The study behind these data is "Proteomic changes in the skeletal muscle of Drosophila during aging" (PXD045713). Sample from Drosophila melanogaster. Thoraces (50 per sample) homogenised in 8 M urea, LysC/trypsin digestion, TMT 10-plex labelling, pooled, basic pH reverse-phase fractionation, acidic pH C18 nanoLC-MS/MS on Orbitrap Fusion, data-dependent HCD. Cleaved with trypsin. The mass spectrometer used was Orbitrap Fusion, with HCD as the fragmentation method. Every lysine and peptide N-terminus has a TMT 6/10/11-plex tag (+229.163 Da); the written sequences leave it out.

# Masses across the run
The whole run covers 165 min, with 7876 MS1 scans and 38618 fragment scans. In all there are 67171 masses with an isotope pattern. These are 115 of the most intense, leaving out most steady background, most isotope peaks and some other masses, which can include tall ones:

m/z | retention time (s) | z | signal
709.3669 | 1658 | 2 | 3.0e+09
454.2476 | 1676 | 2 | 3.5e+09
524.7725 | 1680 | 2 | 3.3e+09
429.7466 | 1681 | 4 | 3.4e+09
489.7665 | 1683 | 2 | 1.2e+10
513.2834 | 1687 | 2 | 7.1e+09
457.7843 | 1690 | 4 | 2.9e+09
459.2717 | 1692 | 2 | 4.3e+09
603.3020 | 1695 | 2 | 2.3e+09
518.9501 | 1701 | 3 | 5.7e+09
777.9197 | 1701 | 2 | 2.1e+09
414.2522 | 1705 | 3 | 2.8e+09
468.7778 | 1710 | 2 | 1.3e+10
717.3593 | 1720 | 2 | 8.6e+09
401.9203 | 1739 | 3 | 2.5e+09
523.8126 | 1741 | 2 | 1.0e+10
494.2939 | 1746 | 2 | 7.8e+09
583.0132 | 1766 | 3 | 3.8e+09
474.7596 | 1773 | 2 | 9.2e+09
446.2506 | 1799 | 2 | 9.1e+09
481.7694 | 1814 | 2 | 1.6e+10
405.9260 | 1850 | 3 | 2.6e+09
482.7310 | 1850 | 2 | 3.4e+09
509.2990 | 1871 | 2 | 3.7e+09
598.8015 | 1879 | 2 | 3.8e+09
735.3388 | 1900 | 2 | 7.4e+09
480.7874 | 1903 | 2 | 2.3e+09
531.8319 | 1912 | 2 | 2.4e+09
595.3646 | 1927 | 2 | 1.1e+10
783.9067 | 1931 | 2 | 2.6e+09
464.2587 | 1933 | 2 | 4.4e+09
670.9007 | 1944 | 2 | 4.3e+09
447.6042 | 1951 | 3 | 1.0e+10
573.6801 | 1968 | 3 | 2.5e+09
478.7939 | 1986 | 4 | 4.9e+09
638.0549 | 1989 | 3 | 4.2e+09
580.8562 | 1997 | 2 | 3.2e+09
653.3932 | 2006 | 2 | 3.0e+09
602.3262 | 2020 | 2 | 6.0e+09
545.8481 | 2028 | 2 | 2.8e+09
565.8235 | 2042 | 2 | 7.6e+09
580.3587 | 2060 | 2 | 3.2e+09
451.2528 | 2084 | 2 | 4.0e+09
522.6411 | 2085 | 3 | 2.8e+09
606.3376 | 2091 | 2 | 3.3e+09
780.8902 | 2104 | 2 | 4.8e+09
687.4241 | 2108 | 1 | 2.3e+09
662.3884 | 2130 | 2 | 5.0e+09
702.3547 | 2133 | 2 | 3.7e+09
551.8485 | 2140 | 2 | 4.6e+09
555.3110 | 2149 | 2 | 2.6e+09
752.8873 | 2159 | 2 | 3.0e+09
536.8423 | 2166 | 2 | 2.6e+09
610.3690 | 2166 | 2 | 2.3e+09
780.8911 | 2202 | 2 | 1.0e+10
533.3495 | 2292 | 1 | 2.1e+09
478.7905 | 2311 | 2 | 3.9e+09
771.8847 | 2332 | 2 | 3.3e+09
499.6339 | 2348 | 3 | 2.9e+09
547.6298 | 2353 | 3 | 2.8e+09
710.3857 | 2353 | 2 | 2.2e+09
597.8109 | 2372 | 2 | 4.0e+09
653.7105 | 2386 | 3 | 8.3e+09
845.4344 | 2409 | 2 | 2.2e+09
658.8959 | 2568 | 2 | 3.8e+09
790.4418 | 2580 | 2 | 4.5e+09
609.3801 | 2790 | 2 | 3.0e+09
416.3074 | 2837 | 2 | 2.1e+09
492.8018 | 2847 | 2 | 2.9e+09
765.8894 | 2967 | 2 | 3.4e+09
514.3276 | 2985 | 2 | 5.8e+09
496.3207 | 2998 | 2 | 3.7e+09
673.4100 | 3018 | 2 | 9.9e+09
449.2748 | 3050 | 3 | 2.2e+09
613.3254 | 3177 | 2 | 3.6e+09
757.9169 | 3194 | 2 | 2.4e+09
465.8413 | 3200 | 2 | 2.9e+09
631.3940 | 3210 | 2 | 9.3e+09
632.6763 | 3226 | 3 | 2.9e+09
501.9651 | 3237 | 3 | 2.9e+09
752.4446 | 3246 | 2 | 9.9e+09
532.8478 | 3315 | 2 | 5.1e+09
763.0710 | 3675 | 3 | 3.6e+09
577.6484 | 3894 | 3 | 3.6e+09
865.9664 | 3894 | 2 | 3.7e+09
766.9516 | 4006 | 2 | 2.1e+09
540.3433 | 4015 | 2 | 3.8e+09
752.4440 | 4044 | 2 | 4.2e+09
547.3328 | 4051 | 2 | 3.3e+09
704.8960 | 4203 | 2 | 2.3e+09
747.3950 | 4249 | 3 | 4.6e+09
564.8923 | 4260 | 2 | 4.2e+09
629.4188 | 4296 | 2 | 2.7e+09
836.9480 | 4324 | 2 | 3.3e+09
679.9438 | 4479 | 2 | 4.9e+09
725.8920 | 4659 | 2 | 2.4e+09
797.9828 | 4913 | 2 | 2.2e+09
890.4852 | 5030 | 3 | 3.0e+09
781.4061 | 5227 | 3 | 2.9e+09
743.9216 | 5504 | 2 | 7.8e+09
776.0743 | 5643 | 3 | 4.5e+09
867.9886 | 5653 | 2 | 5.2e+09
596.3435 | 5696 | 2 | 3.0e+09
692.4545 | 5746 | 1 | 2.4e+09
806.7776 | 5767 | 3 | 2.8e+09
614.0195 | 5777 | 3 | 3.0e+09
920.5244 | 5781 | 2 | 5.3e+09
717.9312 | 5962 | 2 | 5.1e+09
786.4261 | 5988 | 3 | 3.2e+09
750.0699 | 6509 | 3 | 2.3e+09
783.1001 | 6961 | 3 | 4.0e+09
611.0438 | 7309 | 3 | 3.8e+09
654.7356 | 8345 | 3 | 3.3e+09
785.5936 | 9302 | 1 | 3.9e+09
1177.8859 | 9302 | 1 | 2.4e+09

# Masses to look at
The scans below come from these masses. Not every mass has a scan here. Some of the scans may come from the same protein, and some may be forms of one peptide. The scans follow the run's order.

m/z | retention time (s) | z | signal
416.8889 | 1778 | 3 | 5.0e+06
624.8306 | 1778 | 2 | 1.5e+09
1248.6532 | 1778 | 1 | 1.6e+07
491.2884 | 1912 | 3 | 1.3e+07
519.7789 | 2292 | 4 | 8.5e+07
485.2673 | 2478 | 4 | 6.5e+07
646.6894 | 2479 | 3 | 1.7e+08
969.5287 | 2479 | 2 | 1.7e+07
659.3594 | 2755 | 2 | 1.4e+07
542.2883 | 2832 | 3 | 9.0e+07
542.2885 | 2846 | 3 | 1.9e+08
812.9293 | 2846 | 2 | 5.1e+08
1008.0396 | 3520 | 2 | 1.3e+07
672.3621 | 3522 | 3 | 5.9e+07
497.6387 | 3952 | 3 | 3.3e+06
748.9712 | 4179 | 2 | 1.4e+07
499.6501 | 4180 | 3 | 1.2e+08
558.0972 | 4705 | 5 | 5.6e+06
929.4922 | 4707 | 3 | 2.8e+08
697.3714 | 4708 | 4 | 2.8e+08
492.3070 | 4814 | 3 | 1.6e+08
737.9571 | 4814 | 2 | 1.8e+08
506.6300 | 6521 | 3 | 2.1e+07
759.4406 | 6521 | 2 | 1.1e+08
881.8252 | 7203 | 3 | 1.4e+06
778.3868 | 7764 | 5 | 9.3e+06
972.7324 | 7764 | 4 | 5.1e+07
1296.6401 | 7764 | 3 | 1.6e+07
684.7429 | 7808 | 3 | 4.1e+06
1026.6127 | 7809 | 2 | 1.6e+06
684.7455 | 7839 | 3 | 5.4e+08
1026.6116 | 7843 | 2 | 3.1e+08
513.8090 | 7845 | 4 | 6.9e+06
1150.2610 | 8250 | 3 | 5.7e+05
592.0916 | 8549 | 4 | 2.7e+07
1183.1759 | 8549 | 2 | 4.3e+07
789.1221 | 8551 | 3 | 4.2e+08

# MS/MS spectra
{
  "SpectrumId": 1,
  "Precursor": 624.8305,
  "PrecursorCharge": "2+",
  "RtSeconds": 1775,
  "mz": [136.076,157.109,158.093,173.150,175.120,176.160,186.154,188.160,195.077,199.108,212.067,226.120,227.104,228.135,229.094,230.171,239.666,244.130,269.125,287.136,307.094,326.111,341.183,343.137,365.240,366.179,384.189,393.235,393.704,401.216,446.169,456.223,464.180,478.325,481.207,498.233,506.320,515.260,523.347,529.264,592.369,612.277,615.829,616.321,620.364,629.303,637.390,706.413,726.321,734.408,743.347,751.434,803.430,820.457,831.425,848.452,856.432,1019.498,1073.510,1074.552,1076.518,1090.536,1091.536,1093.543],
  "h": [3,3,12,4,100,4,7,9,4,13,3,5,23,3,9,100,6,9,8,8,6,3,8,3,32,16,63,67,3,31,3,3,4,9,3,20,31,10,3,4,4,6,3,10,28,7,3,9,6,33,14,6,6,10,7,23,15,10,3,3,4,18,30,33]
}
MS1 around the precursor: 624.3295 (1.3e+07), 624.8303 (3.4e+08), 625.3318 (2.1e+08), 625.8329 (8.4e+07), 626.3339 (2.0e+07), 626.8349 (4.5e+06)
Rank 1: YINNNPER
Estimated confidence: secure, 99%
Source protein: Bent, isoform F (bt, D1YSG0)
Labelled peaks:
y1 175.120
y3 401.216
y4 515.260
y5 629.303
y6 743.347
y7 856.432
b1 393.235
b2 506.320
b3 620.364
b4 734.408
b5 848.452
b7 1074.552
y1-H2O 157.109
y1-NH3 158.093
y2-NH3 287.136
y3-NH3 384.189
y4-NH3 498.233
y5-NH3 612.277
y6-NH3 726.321
b5-NH3 831.425
a1 365.240
a2 478.325
a3 592.369
a4 706.413
a5 820.457
p-H2O++ 615.829
p-NH3++ 616.321
PE-CO internal 199.108
PE internal 227.104
IN internal 228.135
NN internal 229.094
NNN internal 343.137
INNN internal 456.223
imm. Y 136.076
tag ion 230.171

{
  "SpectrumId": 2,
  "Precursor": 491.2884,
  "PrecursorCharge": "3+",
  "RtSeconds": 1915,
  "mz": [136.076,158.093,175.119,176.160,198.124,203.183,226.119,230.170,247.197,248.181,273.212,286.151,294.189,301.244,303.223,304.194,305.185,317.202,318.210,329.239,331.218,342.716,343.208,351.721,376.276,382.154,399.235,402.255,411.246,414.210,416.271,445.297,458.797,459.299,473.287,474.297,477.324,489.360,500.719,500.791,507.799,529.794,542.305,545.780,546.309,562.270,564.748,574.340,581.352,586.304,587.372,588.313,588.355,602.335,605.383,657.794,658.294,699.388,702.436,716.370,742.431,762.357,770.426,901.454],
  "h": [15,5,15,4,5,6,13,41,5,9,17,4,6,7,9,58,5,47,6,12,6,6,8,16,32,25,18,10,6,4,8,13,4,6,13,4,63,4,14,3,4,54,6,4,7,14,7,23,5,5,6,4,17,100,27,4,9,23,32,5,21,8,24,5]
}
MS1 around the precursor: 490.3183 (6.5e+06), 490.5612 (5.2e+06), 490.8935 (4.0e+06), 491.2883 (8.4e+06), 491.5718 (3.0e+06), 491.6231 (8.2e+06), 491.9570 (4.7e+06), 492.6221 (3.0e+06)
Rank 1: VSGEPAPQTK
Estimated confidence: secure, 99%
Source protein: Bent, isoform F (bt, D1YSG0)
Labelled peaks:
y1 376.276
y2 477.324
y3 605.383
y4 702.436
y4++ 351.721
b1 329.239
b2 416.271
b4 602.335
b5 699.388
b6 770.426
y3-H2O 587.372
y3-NH3 588.355
y3-H2O++ 294.189
y4-H2O++ 342.716
y4-NH3++ 343.208
a1 301.244
a3 445.297
a4 574.340
a6 742.431
PQ-CO internal 198.124
PQ internal 226.119
tag ion 230.170

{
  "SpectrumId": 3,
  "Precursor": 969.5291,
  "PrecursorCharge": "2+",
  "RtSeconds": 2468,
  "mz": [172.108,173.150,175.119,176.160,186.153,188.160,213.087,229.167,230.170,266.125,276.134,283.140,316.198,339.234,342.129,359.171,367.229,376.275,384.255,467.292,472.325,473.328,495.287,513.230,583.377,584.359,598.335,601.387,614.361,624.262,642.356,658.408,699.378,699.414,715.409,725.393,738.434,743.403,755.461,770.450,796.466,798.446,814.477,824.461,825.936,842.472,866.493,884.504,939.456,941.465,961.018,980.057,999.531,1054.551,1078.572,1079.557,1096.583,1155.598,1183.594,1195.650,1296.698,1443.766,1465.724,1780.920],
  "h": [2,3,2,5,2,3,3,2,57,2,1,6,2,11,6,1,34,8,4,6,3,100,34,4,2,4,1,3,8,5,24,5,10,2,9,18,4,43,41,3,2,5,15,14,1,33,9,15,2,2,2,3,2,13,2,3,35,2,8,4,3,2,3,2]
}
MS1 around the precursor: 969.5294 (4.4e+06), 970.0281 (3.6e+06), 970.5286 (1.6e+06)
Rank 1: HQFTVPDEPGQPK
Estimated confidence: secure, 99%
Source protein: Bent, isoform F (bt, D1YSG0)
Labelled peaks:
y1 376.275
y2 473.328
y3 601.387
y4 658.408
y5 755.461
y6 884.504
y7 999.531
y8 1096.583
y9 1195.650
y9++ 598.335
y10 1296.698
y11 1443.766
b1 367.229
b2 495.287
b3 642.356
b4 743.403
b5 842.472
b7 1054.551
b8 1183.594
b11 1465.724
y3-H2O 583.377
y3-NH3 584.359
y5-NH3 738.434
y6-H2O 866.493
y8-H2O 1078.572
y8-NH3 1079.557
b4-H2O 725.393
b5-H2O 824.461
a1 339.234
a2 467.292
a3 614.361
a4 715.409
a5 814.477
a8 1155.598
p-NH3++ 961.018
PD internal 213.087
QF internal 276.134
PGQ internal 283.140
PDE internal 342.129
PDEPGQ internal 624.262
tag ion 230.170

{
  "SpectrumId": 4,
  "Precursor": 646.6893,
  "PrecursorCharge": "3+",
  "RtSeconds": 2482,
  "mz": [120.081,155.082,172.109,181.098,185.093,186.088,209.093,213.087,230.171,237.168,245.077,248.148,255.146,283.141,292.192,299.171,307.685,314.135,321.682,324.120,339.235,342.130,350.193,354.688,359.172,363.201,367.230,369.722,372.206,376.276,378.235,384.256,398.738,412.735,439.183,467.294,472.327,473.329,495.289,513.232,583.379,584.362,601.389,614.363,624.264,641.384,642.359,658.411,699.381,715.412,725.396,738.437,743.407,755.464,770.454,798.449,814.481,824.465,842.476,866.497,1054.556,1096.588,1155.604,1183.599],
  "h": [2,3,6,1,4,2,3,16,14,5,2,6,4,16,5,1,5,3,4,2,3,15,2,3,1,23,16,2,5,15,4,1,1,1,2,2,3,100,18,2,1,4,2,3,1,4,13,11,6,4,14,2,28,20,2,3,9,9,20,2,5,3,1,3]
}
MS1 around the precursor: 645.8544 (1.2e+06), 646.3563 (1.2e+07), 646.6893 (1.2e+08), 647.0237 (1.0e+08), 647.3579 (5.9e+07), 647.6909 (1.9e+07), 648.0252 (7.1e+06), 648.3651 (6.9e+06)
The same neutral mass as scan 3, in a different charge state and at about the same time. The peaks in common include that scan's b7, b8, y1, y2, y3, y4, y5 and y8.
Rank 1: HQFTVPDEPGQPK
Estimated confidence: secure, 99%
Source protein: Bent, isoform F (bt, D1YSG0)
Labelled peaks:
y1 376.276
y2 473.329
y2++ 237.168
y3 601.389
y4 658.411
y5 755.464
y5++ 378.235
y8 1096.588
b1 367.230
b2 495.289
b2++ 248.148
b3 642.359
b3++ 321.682
b4 743.407
b4++ 372.206
b5 842.476
b7 1054.556
b8 1183.599
y3-H2O 583.379
y3-NH3 584.362
y4-NH3 641.384
y5-NH3 738.437
y5-NH3++ 369.722
y6-H2O 866.497
b4-H2O 725.396
b4-H2O++ 363.201
b5-H2O 824.465
b5-H2O++ 412.735
a1 339.235
a2 467.294
a3 614.363
a4 715.412
a5 814.481
a8 1155.604
PG internal 155.082
PD-CO internal 185.093
GQ internal 186.088
PD internal 213.087
DE internal 245.077
PGQ internal 283.141
PDE-H2O internal 324.120
PDE internal 342.130
PDEP internal 439.183
PDEPGQ internal 624.264
imm. F 120.081
tag ion 230.171

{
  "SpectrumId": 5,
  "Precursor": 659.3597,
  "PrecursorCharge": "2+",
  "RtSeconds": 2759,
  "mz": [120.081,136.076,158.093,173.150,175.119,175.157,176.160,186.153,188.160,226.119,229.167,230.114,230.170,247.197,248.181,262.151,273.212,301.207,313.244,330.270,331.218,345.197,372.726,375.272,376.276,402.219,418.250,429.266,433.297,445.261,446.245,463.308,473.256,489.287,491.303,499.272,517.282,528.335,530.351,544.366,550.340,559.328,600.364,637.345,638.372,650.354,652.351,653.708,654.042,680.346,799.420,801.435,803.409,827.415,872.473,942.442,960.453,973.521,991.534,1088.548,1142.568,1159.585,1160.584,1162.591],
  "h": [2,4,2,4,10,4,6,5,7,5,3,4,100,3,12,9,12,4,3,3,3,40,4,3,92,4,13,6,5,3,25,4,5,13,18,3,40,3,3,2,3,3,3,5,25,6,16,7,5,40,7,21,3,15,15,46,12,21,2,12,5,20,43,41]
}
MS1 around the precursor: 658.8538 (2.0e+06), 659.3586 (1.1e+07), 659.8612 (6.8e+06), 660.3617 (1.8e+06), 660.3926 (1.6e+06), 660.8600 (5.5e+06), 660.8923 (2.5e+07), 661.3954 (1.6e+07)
Rank 1: DTAYFDK
Estimated confidence: secure, 99%
Source protein: Bent, isoform F (bt, D1YSG0)
Labelled peaks:
y1 376.276
y2 491.303
y3 638.372
y4 801.435
y5 872.473
y6 973.521
b1 345.197
b2 446.245
b3 517.282
b4 680.346
b5 827.415
b6 942.442
b3-H2O 499.272
a2 418.250
a3 489.287
a4 652.351
a5 799.420
p-H2O++ 650.354
imm. F 120.081
imm. Y 136.076
tag ion 230.170

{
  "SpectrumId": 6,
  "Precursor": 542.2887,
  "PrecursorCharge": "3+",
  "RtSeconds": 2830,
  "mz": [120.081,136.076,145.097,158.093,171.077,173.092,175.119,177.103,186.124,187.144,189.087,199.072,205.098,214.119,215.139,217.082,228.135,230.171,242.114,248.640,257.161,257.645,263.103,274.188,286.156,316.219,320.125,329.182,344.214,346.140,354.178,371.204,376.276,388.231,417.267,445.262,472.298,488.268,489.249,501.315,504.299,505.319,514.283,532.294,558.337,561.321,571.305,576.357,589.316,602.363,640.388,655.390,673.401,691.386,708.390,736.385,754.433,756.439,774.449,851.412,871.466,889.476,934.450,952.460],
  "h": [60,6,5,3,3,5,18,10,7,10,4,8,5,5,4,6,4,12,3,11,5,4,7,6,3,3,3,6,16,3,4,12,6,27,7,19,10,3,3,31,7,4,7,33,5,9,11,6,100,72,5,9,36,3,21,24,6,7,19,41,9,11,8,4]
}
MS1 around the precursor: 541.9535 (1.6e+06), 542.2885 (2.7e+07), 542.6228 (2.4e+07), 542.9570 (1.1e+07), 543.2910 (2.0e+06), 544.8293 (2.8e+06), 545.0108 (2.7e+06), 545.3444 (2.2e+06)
Rank 1: NTSGFDTATINVR
Estimated confidence: secure, 99%
Source protein: Bent, isoform F (bt, D1YSG0)
Labelled peaks:
y1 175.119
y2 274.188
y3 388.231
y4 501.315
y5 602.363
y6 673.401
y7 774.449
y8 889.476
b1 344.214
b2 445.262
b3 532.294
b4 589.316
b5 736.385
b6 851.412
b7 952.460
y1-NH3 158.093
y2-NH3 257.161
y3-NH3 371.204
y6-H2O 655.390
y7-H2O 756.439
y8-H2O 871.466
b3-H2O 514.283
b4-H2O 571.305
b7-H2O 934.450
a1 316.219
a2 417.267
a3 504.299
a4 561.321
a5 708.390
TA-CO internal 145.097
TS-H2O internal 171.077
TA internal 173.092
GF-CO internal 177.103
NV-CO internal 186.124
TI-CO internal 187.144
TS internal 189.087
DT-H2O internal 199.072
GF internal 205.098
NV internal 214.119
TI internal 215.139
DT internal 217.082
IN internal 228.135
FD internal 263.103
GFD internal 320.125
TIN internal 329.182
imm. F 120.081
tag ion 230.171

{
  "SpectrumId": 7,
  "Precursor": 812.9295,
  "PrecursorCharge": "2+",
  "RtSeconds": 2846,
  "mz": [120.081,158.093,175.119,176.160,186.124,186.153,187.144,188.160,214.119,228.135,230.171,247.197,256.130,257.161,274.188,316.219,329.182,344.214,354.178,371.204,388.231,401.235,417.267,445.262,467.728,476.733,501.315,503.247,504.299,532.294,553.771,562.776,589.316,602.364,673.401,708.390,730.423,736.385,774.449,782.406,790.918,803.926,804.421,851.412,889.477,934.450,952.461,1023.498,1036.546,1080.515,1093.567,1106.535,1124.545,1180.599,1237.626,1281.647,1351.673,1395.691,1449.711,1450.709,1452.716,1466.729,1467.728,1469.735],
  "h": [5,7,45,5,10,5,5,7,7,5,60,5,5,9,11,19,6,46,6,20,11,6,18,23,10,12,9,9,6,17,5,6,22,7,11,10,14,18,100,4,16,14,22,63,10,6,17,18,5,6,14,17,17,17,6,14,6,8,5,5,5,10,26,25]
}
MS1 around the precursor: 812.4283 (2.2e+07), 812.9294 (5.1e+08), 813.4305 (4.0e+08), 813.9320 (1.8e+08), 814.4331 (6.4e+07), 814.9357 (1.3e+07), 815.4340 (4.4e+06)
The same neutral mass as scan 6, in a different charge state and at about the same time. Recurring here: that scan's y1, y2, y3, y4, y5, y6, y7 and y8.
Rank 1: NTSGFDTATINVR
Estimated confidence: secure, 99%
Source protein: Bent, isoform F (bt, D1YSG0)
Labelled peaks:
y1 175.119
y2 274.188
y3 388.231
y4 501.315
y5 602.364
y6 673.401
y7 774.449
y8 889.477
y9 1036.546
y10 1093.567
y11 1180.599
y12 1281.647
b1 344.214
b2 445.262
b3 532.294
b4 589.316
b5 736.385
b6 851.412
b7 952.461
b8 1023.498
b9 1124.545
b10 1237.626
b11 1351.673
y1-NH3 158.093
y2-NH3 257.161
y3-NH3 371.204
b7-H2O 934.450
b9-H2O 1106.535
a1 316.219
a2 417.267
a3 504.299
a5 708.390
p-H2O++ 803.926
p-NH3++ 804.421
NV-CO internal 186.124
NV internal 214.119
IN internal 228.135
TIN internal 329.182
imm. F 120.081
tag ion 230.171

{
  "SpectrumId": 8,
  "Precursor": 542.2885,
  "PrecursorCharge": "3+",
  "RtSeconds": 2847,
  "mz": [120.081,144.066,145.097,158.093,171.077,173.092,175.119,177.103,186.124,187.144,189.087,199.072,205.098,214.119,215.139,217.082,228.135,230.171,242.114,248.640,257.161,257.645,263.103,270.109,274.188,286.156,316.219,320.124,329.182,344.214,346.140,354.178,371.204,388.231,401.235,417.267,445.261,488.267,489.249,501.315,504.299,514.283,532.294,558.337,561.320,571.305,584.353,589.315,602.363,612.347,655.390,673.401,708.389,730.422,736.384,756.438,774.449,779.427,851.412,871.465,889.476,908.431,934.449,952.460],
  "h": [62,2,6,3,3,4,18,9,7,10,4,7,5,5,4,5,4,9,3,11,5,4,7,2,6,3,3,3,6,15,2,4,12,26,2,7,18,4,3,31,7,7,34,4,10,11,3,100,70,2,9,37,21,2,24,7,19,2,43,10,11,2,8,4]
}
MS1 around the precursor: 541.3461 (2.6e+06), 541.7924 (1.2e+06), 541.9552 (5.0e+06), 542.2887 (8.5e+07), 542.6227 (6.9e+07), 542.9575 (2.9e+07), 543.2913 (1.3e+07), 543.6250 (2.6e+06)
The same precursor as scan 6 and at about the same time. Recurring here: scan 6's y1, y2, y3, y4, y5, y6, y7 and y8.
Rank 1: NTSGFDTATINVR
Estimated confidence: secure, 99%
Source protein: Bent, isoform F (bt, D1YSG0)
Labelled peaks:
y1 175.119
y2 274.188
y3 388.231
y4 501.315
y5 602.363
y6 673.401
y7 774.449
y8 889.476
b1 344.214
b2 445.261
b3 532.294
b4 589.315
b5 736.384
b6 851.412
b7 952.460
y1-NH3 158.093
y2-NH3 257.161
y3-NH3 371.204
y5-H2O 584.353
y6-H2O 655.390
y7-H2O 756.438
y8-H2O 871.465
b3-H2O 514.283
b4-H2O 571.305
b7-H2O 934.449
a1 316.219
a2 417.267
a3 504.299
a4 561.320
a5 708.389
TA-CO internal 145.097
TS-H2O internal 171.077
TA internal 173.092
GF-CO internal 177.103
NV-CO internal 186.124
TI-CO internal 187.144
TS internal 189.087
DT-H2O internal 199.072
GF internal 205.098
NV internal 214.119
TI internal 215.139
DT internal 217.082
IN internal 228.135
FD internal 263.103
GFD internal 320.124
TIN internal 329.182
imm. F 120.081
tag ion 230.171

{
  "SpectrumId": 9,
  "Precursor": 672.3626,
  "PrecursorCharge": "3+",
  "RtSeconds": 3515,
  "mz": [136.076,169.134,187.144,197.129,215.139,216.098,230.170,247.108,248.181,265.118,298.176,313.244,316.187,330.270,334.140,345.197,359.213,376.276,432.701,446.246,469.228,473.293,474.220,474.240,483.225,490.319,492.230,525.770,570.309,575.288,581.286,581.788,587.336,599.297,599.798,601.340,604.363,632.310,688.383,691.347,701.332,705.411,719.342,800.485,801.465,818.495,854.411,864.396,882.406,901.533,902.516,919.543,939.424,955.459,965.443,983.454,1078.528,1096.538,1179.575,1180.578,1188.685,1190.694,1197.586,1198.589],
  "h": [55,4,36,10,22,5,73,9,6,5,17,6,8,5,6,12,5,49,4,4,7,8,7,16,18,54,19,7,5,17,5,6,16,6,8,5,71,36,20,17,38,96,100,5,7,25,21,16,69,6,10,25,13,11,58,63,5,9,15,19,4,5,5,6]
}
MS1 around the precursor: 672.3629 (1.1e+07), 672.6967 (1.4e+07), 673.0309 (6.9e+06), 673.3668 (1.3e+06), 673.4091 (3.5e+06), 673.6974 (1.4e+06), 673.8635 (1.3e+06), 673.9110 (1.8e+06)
Rank 1: DETGSYTITLTNNK
Estimated confidence: secure, 99%
Source protein: Bent, isoform F (bt, D1YSG0)
Labelled peaks:
y1 376.276
y2 490.319
y3 604.363
y4 705.411
y5 818.495
y6 919.543
b1 345.197
b2 474.240
b3 575.288
b4 632.310
b5 719.342
b6 882.406
b7 983.454
b8 1096.538
b9 1197.586
y2-NH3 473.293
y3-NH3 587.336
y4-NH3 688.383
y5-H2O 800.485
y5-NH3 801.465
y6-H2O 901.533
y6-NH3 902.516
b5-H2O 701.332
b6-H2O 864.396
b7-H2O 965.443
b8-H2O 1078.528
b9-H2O 1179.575
a2 446.246
a5 691.347
a6 854.411
a7 955.459
TI-CO internal 187.144
TI-H2O internal 197.129
TI internal 215.139
TN internal 216.098
YT-H2O internal 247.108
YT internal 265.118
TIT-H2O internal 298.176
TIT internal 316.187
imm. Y 136.076
tag ion 230.170
b9-H2O 13C 1180.578
b9 13C 1198.589

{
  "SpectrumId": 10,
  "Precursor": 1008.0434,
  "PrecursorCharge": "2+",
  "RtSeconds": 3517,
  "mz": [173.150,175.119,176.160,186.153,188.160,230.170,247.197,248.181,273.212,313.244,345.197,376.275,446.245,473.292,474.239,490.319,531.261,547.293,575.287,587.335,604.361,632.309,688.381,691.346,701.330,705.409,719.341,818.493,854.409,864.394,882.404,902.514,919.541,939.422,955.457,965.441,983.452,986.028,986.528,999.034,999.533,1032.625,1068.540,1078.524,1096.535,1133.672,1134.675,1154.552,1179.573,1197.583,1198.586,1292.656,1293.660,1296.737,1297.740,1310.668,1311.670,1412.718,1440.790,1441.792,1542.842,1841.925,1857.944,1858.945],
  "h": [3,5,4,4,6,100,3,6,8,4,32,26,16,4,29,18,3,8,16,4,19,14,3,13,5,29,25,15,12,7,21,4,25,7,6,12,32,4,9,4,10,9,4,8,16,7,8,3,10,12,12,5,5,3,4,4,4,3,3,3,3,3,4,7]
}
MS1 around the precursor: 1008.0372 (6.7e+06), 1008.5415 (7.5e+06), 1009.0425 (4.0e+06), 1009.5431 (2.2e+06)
The same neutral mass as scan 9, at another charge and at about the same time. The peaks in common include scan 9's b8, b9, y1, y2, y3, y4, y5 and y6.
Rank 1: DETGSYTITLTNNK
Estimated confidence: secure, 99%
Source protein: Bent, isoform F (bt, D1YSG0)
Labelled peaks:
y1 376.275
y2 490.319
y3 604.361
y4 705.409
y5 818.493
y6 919.541
y7 1032.625
y8 1133.672
y9 1296.737
y11 1440.790
b1 345.197
b2 474.239
b3 575.287
b4 632.309
b5 719.341
b6 882.404
b7 983.452
b8 1096.535
b9 1197.583
b10 1310.668
y2-NH3 473.292
y3-NH3 587.335
y4-NH3 688.381
y6-NH3 902.514
b5-H2O 701.330
b6-H2O 864.394
b7-H2O 965.441
b8-H2O 1078.524
b9-H2O 1179.573
b10-H2O 1292.656
a2 446.245
a3 547.293
a5 691.346
a6 854.409
a7 955.457
a8 1068.540
p-H2O++ 999.034
p-NH3++ 999.533
tag ion 230.170
y8 13C 1134.675
b9 13C 1198.586
b10-H2O 13C 1293.660
y9 13C 1297.740
b10 13C 1311.670
y11 13C 1441.792

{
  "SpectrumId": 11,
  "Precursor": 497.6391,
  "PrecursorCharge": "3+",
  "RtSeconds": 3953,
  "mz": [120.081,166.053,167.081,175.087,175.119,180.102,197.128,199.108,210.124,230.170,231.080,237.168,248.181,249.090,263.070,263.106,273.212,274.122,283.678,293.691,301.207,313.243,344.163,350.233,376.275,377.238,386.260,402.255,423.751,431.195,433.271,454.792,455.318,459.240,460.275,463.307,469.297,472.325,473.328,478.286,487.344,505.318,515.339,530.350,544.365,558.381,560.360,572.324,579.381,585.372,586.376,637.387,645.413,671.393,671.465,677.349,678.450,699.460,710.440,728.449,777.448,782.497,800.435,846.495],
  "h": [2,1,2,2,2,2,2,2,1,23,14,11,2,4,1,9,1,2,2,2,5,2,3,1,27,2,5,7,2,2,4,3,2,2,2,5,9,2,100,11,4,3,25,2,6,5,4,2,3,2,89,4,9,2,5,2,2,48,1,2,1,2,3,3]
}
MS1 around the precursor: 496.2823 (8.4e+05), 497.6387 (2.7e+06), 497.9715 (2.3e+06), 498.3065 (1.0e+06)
Rank 1: ATLAIM[Oxidation]TAPK
Estimated confidence: secure, 99%
Source protein: Bent, isoform F (bt, D1YSG0)
Labelled peaks:
y1 376.275
y2 473.328
y2++ 237.168
y3 544.365
y4 645.413
b1 301.207
b2 402.255
b3 515.339
b4 586.376
b5 699.460
b6 846.495
y2-H2O 455.318
y5-CH4SO 728.449
b6-CH4SO 782.497
a1 273.212
a3 487.344
a4 558.381
a5 671.465
M[Oxidation]T-H2O internal 231.080
M[Oxidation]T internal 249.090
tag ion 230.170

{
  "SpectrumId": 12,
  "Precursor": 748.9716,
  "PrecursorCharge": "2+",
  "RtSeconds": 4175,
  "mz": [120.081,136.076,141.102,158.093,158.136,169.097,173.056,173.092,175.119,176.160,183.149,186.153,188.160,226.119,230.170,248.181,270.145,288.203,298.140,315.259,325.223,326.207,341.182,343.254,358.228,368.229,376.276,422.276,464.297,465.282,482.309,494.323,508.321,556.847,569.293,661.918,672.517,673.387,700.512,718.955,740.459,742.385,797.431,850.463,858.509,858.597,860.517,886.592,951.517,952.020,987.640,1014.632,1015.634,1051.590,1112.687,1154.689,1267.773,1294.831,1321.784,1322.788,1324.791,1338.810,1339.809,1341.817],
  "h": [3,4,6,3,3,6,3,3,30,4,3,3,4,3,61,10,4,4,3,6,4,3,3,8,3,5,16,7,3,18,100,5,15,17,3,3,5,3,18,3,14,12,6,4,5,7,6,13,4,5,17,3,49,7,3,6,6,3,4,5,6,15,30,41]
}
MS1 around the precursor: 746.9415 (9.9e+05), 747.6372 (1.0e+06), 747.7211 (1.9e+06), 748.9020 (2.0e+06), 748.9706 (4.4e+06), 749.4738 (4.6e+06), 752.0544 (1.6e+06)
Rank 1: LKWEPPIR
Estimated confidence: secure, 99%
Source protein: Bent, isoform F (bt, D1YSG0)
Labelled peaks:
y1 175.119
y2 288.203
y4 482.309
y6 797.431
y7 1154.689
b1 343.254
b2 700.512
b3 886.592
b4 1015.634
b4++ 508.321
b5 1112.687
b5++ 556.847
b7++ 661.918
y1-NH3 158.093
y3-NH3 368.229
y4-H2O 464.297
y4-NH3 465.282
a1 315.259
a2 672.517
a3 858.597
a4 987.640
p-NH3++ 740.459
KWE internal 673.387
tag ion 230.170

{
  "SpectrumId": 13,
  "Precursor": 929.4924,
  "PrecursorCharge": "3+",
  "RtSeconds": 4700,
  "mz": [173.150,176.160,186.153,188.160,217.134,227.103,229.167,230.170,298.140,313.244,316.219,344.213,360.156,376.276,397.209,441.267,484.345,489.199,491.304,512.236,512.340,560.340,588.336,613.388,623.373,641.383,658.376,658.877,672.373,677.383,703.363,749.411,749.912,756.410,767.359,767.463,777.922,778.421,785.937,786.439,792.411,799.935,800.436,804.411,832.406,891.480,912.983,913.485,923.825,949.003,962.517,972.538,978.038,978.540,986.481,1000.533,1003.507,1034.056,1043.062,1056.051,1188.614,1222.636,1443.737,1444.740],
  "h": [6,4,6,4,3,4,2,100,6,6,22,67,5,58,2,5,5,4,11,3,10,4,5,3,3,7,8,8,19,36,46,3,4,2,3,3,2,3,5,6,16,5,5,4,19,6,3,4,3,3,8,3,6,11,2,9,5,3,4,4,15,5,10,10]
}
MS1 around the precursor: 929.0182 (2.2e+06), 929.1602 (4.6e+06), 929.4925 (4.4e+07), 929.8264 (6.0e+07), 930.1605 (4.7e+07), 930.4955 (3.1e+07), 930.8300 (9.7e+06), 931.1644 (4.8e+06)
Rank 1: NPFDEPGKPGTPEAVDWDK
Estimated confidence: secure, 99%
Source protein: Bent, isoform F (bt, D1YSG0)
Labelled peaks:
y1 376.276
y2 491.304
y3 677.383
y4 792.411
y5 891.480
y6 962.517
y8 1188.614
y11 1443.737
y14++ 978.038
b1 344.213
b2 441.267
b3 588.336
b4 703.363
b5 832.406
b7 986.481
b8++ 672.373
b10++ 749.411
b11++ 799.935
b13++ 912.983
y15-NH3++ 1034.056
a1 316.219
a3 560.340
a5 804.411
p-NH3+++ 923.825
EP internal 227.103
PEA internal 298.140
PFD internal 360.156
PEAV internal 397.209
PFDE internal 489.199
PEAVD internal 512.236
PGK internal 512.340
KPGT internal 613.388
EPGK internal 641.383
PGKPGT internal 767.463
tag ion 230.170
b10++ 13C 749.912
b11++ 13C 800.436
b13++ 13C 913.485
y14++ 13C 978.540
y11 13C 1444.740

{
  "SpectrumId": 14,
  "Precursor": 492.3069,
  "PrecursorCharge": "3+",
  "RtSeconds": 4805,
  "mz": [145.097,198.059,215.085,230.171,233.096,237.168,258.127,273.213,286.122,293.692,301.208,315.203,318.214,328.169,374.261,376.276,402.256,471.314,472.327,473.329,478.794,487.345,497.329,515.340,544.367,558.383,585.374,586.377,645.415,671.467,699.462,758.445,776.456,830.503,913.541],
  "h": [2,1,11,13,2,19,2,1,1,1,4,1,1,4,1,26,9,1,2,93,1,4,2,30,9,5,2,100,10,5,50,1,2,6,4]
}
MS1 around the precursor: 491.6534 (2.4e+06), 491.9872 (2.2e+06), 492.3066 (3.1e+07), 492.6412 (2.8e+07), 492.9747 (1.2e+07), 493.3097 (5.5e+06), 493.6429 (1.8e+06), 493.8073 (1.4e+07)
Relative to scan 11, the neutral mass is about 16.00 Da lighter. Recurring here: scan 11's b3, b4, b5, y1, y2, y2++, y3 and y4. Shifted by that mass: that scan's b6 to 830.503.
Rank 1: ATLAIMTAPK
Estimated confidence: secure, 99%
Source protein: Bent, isoform F (bt, D1YSG0)
Labelled peaks:
y1 376.276
y2 473.329
y2++ 237.168
y3 544.367
y4 645.415
y5 776.456
b1 301.208
b2 402.256
b3 515.340
b4 586.377
b5 699.462
b6 830.503
y5-H2O 758.445
b3-H2O 497.329
b7-H2O 913.541
a1 273.213
a2 374.261
a3 487.345
a4 558.383
a5 671.467
MT-H2O internal 215.085
MT internal 233.096
tag ion 230.171

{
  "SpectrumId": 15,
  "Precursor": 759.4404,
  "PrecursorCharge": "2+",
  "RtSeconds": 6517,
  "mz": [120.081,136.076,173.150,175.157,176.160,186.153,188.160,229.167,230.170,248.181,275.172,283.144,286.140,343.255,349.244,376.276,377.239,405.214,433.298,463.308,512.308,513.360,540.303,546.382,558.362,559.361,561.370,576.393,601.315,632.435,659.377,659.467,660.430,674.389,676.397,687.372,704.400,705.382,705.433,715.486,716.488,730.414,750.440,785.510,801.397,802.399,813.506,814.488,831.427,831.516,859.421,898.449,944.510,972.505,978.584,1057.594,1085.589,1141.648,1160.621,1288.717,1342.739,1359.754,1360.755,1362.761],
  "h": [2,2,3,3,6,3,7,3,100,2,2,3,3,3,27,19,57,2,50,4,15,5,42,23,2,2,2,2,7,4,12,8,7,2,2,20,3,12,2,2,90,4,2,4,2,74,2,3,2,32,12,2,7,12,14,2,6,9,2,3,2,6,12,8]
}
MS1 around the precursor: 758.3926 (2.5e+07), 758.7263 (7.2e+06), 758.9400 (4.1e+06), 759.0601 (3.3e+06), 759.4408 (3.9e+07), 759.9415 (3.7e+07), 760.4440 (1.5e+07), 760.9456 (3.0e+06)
Rank 1: FYFDGLIGK
Estimated confidence: secure, 99%
Source protein: Bent, isoform F (bt, D1YSG0)
Labelled peaks:
y1 376.276
y2 433.298
y3 546.382
y4 659.467
y5 716.488
y6 831.516
y7 978.584
y8 1141.648
b1 377.239
b2 540.303
b3 687.372
b4 802.399
b5 859.421
b6 972.505
b7 1085.589
y6-H2O 813.506
y6-NH3 814.488
a1 349.244
a2 512.308
a3 659.377
a5 831.427
a6 944.510
a7 1057.594
p-H2O++ 750.440
DGL internal 286.140
imm. F 120.081
imm. Y 136.076
tag ion 230.170
Looks chimeric with: GDAQPAEIDM[Oxidation]LWEISK (3+), giving y2 463.308, y3 576.393, b4 601.315, y4 705.433, b7 898.449

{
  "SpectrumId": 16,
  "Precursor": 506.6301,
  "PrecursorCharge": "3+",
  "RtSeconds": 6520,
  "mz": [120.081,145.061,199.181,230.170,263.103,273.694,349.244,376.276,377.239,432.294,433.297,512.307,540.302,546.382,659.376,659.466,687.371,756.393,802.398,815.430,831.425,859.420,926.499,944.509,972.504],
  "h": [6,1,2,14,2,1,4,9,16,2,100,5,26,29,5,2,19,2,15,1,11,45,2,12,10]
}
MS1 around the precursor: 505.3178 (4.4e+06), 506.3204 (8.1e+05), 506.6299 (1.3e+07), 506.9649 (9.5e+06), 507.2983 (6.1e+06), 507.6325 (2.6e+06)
Same neutral mass as scan 15, in a different charge state and at about the same time. The peaks in common include that scan's b3, b4, b5, b6, y1, y2, y3 and y4.
Rank 1: FYFDGLIGK
Estimated confidence: secure, 99%
Source protein: Bent, isoform F (bt, D1YSG0)
Labelled peaks:
y1 376.276
y2 433.297
y3 546.382
y3++ 273.694
y4 659.466
b1 377.239
b2 540.302
b3 687.371
b4 802.398
b5 859.420
b6 972.504
a1 349.244
a2 512.307
a3 659.376
a5 831.425
a6 944.509
FD internal 263.103
imm. F 120.081
tag ion 230.170

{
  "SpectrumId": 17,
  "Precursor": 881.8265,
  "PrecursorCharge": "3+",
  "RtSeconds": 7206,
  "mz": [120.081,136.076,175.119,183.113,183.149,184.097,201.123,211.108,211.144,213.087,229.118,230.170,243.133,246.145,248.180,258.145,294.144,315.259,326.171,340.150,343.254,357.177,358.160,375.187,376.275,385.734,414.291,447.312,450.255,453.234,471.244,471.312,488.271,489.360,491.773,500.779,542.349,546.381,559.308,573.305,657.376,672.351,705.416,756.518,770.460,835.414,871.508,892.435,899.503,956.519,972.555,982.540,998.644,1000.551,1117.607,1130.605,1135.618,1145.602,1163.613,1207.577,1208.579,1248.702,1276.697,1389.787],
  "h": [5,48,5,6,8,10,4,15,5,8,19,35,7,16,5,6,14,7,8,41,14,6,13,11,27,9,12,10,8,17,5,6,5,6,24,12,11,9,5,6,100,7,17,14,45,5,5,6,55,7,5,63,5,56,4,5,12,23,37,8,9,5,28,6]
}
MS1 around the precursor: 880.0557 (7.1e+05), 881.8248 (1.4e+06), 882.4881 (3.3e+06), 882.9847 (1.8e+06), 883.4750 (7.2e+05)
Rank 1: AENQYGLSDPLDIIEPIVAK
Estimated confidence: probable, 90%
Source protein: Bent, isoform F (bt, D1YSG0)
Labelled peaks:
y1 376.275
y2 447.312
y3 546.381
y5 756.518
y7 998.644
b4 672.351
b5 835.414
b6 892.435
b9 1207.577
y19-NH3++ 1163.613
imm. Y 136.076
tag ion 230.170
b9 13C 1208.579

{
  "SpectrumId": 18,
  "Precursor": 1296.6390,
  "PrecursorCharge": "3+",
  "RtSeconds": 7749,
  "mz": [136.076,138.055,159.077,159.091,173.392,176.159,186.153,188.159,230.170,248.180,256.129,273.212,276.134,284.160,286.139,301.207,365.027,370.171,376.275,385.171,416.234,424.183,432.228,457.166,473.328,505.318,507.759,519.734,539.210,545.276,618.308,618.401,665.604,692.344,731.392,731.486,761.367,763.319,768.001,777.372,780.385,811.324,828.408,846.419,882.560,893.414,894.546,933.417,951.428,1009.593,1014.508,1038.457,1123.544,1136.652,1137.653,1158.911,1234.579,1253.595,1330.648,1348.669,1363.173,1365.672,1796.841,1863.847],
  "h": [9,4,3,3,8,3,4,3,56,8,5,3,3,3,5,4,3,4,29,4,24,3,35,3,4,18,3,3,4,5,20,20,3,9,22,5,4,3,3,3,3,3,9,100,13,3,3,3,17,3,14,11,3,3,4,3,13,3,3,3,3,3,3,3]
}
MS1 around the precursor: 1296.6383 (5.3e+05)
Rank 1: ADEFSGDSLTLYWNPPNDDGGSAIQNYIIEK
Estimated confidence: probable, 90%
Source protein: Bent, isoform F (bt, D1YSG0)
Labelled peaks:
y1 376.275
y2 505.318
y3 618.401
y4 731.486
y5 894.546
y7 1136.652
b1 301.207
b2 416.234
b3 545.276
b4 692.344
b7 951.428
b8 1038.457
b11 1365.672
b5-H2O 761.367
b7-H2O 933.417
b10-H2O 1234.579
a1 273.212
PPND internal 424.183
PPNDD internal 539.210
imm. Y 136.076
imm. W 159.091
tag ion 230.170
y7 13C 1137.653

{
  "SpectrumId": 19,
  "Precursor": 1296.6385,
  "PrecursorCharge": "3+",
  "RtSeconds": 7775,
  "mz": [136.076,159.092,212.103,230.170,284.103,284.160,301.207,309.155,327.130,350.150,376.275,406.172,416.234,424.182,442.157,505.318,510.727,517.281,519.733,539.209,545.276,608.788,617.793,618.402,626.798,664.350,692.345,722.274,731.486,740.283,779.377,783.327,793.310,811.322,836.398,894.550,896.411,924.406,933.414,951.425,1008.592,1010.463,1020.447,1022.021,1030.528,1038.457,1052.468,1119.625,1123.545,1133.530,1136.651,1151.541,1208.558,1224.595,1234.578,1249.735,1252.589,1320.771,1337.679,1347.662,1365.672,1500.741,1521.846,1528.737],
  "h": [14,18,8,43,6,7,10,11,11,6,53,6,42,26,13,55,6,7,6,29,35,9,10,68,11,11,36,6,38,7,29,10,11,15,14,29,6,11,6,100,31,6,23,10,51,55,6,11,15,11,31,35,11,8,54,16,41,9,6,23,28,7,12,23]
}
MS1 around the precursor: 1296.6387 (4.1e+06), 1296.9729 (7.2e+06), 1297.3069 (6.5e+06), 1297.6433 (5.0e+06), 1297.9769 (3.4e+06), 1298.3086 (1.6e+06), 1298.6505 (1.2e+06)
Same precursor as scan 18 and at about the same time. The peaks in common include scan 18's b8, b11, y1, y2, y3, y4, y5 and y7.
Rank 1: ADEFSGDSLTLYWNPPNDDGGSAIQNYIIEK
Estimated confidence: secure, 99%
Source protein: Bent, isoform F (bt, D1YSG0)
Labelled peaks:
y1 376.275
y2 505.318
y3 618.402
y4 731.486
y5 894.550
y6 1008.592
y7 1136.651
y8 1249.735
y9 1320.771
y12 1521.846
y17++ 1030.528
b1 301.207
b2 416.234
b3 545.276
b4 692.345
b5 779.377
b6 836.398
b7 951.425
b8 1038.457
b9 1151.541
b10 1252.589
b11 1365.672
b12 1528.737
y7-NH3 1119.625
y17-NH3++ 1022.021
b7-H2O 933.414
b8-H2O 1020.447
b9-H2O 1133.530
b10-H2O 1234.578
b11-H2O 1347.662
a3 517.281
a4 664.350
a8 1010.463
a9 1123.545
a10 1224.595
a11 1337.679
a12 1500.741
NP internal 212.103
NPP internal 309.155
PND internal 327.130
YW internal 350.150
QNY internal 406.172
PPND internal 424.182
PNDD internal 442.157
PPNDD internal 539.209
imm. Y 136.076
imm. W 159.092
tag ion 230.170

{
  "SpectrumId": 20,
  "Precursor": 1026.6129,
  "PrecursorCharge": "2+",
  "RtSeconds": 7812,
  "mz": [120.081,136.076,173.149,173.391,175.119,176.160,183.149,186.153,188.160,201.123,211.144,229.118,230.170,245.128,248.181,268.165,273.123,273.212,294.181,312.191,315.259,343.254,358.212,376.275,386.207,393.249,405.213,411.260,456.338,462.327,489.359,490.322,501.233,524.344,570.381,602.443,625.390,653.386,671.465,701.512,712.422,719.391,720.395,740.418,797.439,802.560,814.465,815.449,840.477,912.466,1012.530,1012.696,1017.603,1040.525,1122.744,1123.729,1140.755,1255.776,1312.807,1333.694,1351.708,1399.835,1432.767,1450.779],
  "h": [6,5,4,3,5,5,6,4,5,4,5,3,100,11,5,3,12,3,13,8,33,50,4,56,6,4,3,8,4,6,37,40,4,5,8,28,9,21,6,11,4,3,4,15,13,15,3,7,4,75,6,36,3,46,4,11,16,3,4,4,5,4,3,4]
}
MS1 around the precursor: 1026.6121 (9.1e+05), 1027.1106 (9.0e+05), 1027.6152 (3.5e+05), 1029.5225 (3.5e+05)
Rank 1: IFYSGDQPLTVILK
Estimated confidence: secure, 99%
Source protein: Bent, isoform F (bt, D1YSG0)
Labelled peaks:
y1 376.275
y2 489.359
y3 602.443
y4 701.512
y5 802.560
y7 1012.696
y8 1140.755
y9 1255.776
y10 1312.807
y11 1399.835
b1 343.254
b2 490.322
b3 653.386
b4 740.418
b5 797.439
b6 912.466
b7 1040.525
b10 1351.708
b11 1450.779
y8-H2O 1122.744
y8-NH3 1123.729
b10-H2O 1333.694
b11-H2O 1432.767
a1 315.259
a2 462.327
a3 625.390
a4 712.422
a7 1012.530
p-H2O++ 1017.603
PL-CO internal 183.149
TV internal 201.123
PL internal 211.144
PLT-H2O internal 294.181
PLT internal 312.191
PLTV internal 411.260
PLTVI internal 524.344
imm. F 120.081
imm. Y 136.076
tag ion 230.170

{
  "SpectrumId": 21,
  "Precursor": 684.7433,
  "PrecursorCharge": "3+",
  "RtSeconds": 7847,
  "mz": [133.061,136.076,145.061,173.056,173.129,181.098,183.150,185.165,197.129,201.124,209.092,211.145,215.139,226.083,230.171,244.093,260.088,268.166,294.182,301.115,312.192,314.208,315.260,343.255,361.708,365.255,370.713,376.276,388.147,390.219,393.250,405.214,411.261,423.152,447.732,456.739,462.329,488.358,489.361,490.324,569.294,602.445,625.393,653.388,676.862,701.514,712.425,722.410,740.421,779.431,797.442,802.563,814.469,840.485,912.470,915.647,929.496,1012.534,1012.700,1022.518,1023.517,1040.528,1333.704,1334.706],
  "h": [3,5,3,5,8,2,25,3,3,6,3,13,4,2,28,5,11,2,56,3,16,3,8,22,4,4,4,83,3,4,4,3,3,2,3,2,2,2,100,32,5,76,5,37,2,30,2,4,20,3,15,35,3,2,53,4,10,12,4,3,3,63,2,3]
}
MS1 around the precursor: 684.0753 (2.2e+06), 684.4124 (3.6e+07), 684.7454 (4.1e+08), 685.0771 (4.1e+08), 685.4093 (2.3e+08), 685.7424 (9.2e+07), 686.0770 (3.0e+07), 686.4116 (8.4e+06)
The same neutral mass as scan 20, at another charge. Shared peaks include that scan's b6, b7, y1, y2, y3, y4, y5 and y7.
Rank 1: IFYSGDQPLTVILK
Estimated confidence: secure, 99%
Source protein: Bent, isoform F (bt, D1YSG0)
Labelled peaks:
y1 376.276
y2 489.361
y3 602.445
y4 701.514
y5 802.563
y6 915.647
y7 1012.700
b1 343.255
b2 490.324
b3 653.388
b4 740.421
b5 797.442
b6 912.470
b7 1040.528
b4-H2O 722.410
b5-H2O 779.431
b7-H2O 1022.518
b10-H2O 1333.704
a1 315.260
a2 462.329
a3 625.393
a4 712.425
a7 1012.534
SG internal 145.061
GD internal 173.056
TV-CO internal 173.129
PL-CO internal 183.150
LT-H2O internal 197.129
TV internal 201.124
PL internal 211.145
LT internal 215.139
DQ internal 244.093
SGD internal 260.088
PLT-H2O internal 294.182
GDQ internal 301.115
PLT internal 312.192
LTV internal 314.208
SGDQ internal 388.147
PLTV internal 411.261
YSGD internal 423.152
imm. Y 136.076
tag ion 230.171
b7-H2O 13C 1023.517

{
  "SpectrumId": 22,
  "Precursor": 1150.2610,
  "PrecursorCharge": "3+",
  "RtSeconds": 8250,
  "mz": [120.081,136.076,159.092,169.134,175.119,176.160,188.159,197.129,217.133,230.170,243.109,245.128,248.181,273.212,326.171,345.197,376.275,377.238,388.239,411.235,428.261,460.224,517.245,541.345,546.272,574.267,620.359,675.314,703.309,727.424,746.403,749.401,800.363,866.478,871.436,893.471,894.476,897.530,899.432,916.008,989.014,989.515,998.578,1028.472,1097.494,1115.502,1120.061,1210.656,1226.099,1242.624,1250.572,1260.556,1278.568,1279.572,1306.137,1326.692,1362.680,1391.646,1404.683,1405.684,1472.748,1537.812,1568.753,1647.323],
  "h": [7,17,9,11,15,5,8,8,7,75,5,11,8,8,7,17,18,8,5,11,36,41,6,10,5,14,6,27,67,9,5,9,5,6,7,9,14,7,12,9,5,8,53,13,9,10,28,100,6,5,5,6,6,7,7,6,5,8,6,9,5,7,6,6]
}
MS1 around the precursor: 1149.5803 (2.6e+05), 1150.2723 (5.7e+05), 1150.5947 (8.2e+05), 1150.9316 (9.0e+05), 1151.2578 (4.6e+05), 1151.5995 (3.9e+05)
Rank 1: DDGGEPVESYLVEKFDPDTGIWLPVGR
Estimated confidence: secure, 99%
Source protein: Bent, isoform F (bt, D1YSG0)
Labelled peaks:
y1 175.119
y4 428.261
y5 541.345
y6 727.424
y8 897.530
y9 998.578
y11 1210.656
y13 1472.748
b1 345.197
b2 460.224
b3 517.245
b4 574.267
b5 703.309
b6 800.363
b7 899.432
b8 1028.472
b9 1115.502
b10 1278.568
b11 1391.646
b14++ 989.014
b16++ 1120.061
b18++ 1226.099
y4-NH3 411.235
b9-H2O 1097.494
b10-H2O 1260.556
a4 546.272
a5 675.314
a7 871.436
a10 1250.572
PV-CO internal 169.134
PV internal 197.129
EPV internal 326.171
KFD internal 620.359
EKFD internal 749.401
imm. F 120.081
imm. Y 136.076
imm. W 159.092
tag ion 230.170
b14++ 13C 989.515
b10 13C 1279.572

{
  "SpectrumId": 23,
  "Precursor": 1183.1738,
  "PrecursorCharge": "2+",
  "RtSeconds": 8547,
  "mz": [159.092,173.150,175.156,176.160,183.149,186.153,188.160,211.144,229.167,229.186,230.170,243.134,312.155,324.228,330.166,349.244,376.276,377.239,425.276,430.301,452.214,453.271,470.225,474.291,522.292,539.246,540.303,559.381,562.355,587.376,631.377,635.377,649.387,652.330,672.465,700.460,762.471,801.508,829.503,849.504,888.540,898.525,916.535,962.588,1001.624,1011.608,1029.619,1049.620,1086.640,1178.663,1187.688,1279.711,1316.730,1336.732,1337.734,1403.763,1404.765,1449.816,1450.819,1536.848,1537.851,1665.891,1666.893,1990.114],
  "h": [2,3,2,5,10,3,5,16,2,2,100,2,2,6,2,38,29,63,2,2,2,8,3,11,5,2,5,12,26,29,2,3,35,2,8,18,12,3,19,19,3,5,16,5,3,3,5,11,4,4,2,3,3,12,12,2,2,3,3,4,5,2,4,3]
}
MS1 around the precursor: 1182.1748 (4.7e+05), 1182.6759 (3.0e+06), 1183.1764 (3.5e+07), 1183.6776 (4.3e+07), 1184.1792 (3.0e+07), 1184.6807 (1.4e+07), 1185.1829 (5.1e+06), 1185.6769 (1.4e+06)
Rank 1: FPLIESIGTESLSLSWK
Estimated confidence: secure, 99%
Source protein: Bent, isoform F (bt, D1YSG0)
Labelled peaks:
y1 376.276
y2 562.355
y3 649.387
y4 762.471
y5 849.504
y6 962.588
y7 1049.620
y8 1178.663
y9 1279.711
y10 1336.732
y11 1449.816
y12 1536.848
y13 1665.891
b1 377.239
b2 474.291
b3 587.376
b4 700.460
b5 829.503
b6 916.535
b7 1029.619
b8 1086.640
b9 1187.688
b10 1316.730
b11 1403.763
y3-H2O 631.377
b6-H2O 898.525
b7-H2O 1011.608
a1 349.244
a3 559.381
a4 672.465
a5 801.508
a6 888.540
a7 1001.624
PL-CO internal 183.149
PL internal 211.144
IE internal 243.134
IES-H2O internal 312.155
PLI internal 324.228
IES internal 330.166
PLIE internal 453.271
PLIES internal 540.303
imm. W 159.092
tag ion 230.170
y10 13C 1337.734
b11 13C 1404.765
y11 13C 1450.819
y12 13C 1537.851
y13 13C 1666.893

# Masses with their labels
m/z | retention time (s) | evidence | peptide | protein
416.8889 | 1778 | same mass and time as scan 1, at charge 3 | YINNNPER | Bent, isoform F (D1YSG0)
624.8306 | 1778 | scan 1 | YINNNPER | Bent, isoform F (D1YSG0)
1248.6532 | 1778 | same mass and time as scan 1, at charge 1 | YINNNPER | Bent, isoform F (D1YSG0)
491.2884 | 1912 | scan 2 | VSGEPAPQTK | Bent, isoform F (D1YSG0)
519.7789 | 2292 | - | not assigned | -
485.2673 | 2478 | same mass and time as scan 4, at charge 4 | HQFTVPDEPGQPK | Bent, isoform F (D1YSG0)
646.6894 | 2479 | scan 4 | HQFTVPDEPGQPK | Bent, isoform F (D1YSG0)
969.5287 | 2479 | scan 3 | HQFTVPDEPGQPK | Bent, isoform F (D1YSG0)
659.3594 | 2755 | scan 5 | DTAYFDK | Bent, isoform F (D1YSG0)
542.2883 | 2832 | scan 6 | NTSGFDTATINVR | Bent, isoform F (D1YSG0)
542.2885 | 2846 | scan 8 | NTSGFDTATINVR | Bent, isoform F (D1YSG0)
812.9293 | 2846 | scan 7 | NTSGFDTATINVR | Bent, isoform F (D1YSG0)
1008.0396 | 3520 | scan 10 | DETGSYTITLTNNK | Bent, isoform F (D1YSG0)
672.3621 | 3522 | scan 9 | DETGSYTITLTNNK | Bent, isoform F (D1YSG0)
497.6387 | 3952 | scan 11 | ATLAIM[Oxidation]TAPK | Bent, isoform F (D1YSG0)
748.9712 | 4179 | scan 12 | LKWEPPIR | Bent, isoform F (D1YSG0)
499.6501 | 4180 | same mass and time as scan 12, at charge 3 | LKWEPPIR | Bent, isoform F (D1YSG0)
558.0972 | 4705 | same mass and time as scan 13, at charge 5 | NPFDEPGKPGTPEAVDWDK | Bent, isoform F (D1YSG0)
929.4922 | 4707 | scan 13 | NPFDEPGKPGTPEAVDWDK | Bent, isoform F (D1YSG0)
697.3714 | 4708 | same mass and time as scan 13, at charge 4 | NPFDEPGKPGTPEAVDWDK | Bent, isoform F (D1YSG0)
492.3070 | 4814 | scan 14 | ATLAIMTAPK | Bent, isoform F (D1YSG0)
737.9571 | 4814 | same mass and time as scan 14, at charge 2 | ATLAIMTAPK | Bent, isoform F (D1YSG0)
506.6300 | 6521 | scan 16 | FYFDGLIGK | Bent, isoform F (D1YSG0)
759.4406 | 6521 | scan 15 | FYFDGLIGK | Bent, isoform F (D1YSG0)
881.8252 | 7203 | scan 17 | AENQYGLSDPLDIIEPIVAK | Bent, isoform F (D1YSG0)
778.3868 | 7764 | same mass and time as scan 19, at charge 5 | ADEFSGDSLTLYWNPPNDDGGSAIQNYIIEK | Bent, isoform F (D1YSG0)
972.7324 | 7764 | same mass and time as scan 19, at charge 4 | ADEFSGDSLTLYWNPPNDDGGSAIQNYIIEK | Bent, isoform F (D1YSG0)
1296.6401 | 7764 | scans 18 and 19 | ADEFSGDSLTLYWNPPNDDGGSAIQNYIIEK | Bent, isoform F (D1YSG0)
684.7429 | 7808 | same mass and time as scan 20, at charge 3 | IFYSGDQPLTVILK | Bent, isoform F (D1YSG0)
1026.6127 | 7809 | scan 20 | IFYSGDQPLTVILK | Bent, isoform F (D1YSG0)
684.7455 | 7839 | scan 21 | IFYSGDQPLTVILK | Bent, isoform F (D1YSG0)
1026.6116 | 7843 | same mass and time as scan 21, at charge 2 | IFYSGDQPLTVILK | Bent, isoform F (D1YSG0)
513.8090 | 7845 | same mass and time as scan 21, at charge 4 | IFYSGDQPLTVILK | Bent, isoform F (D1YSG0)
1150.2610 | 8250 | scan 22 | DDGGEPVESYLVEKFDPDTGIWLPVGR | Bent, isoform F (D1YSG0)
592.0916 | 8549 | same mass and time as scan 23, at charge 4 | FPLIESIGTESLSLSWK | Bent, isoform F (D1YSG0)
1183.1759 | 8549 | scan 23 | FPLIESIGTESLSLSWK | Bent, isoform F (D1YSG0)
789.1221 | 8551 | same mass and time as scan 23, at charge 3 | FPLIESIGTESLSLSWK | Bent, isoform F (D1YSG0)

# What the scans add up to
- Scans 1, 2, 3, 4, 5, 6, 7, 8, 9, 10, 11, 12, 13, 14, 15, 16, 17, 18, 19, 20, 21, 22 and 23: 15 peptides of Bent, isoform F (bt, D1YSG0). These scans cover residues 3416-3423, 4280-4298, 4448-4455, 4510-4536, 5003-5012, 6165-6173, 6637-6649, 6662-6692, 6922-6935, 7025-7057, 7369-7382, 7733-7742, 7751-7757 and 7842-7858 of its 8933 residues.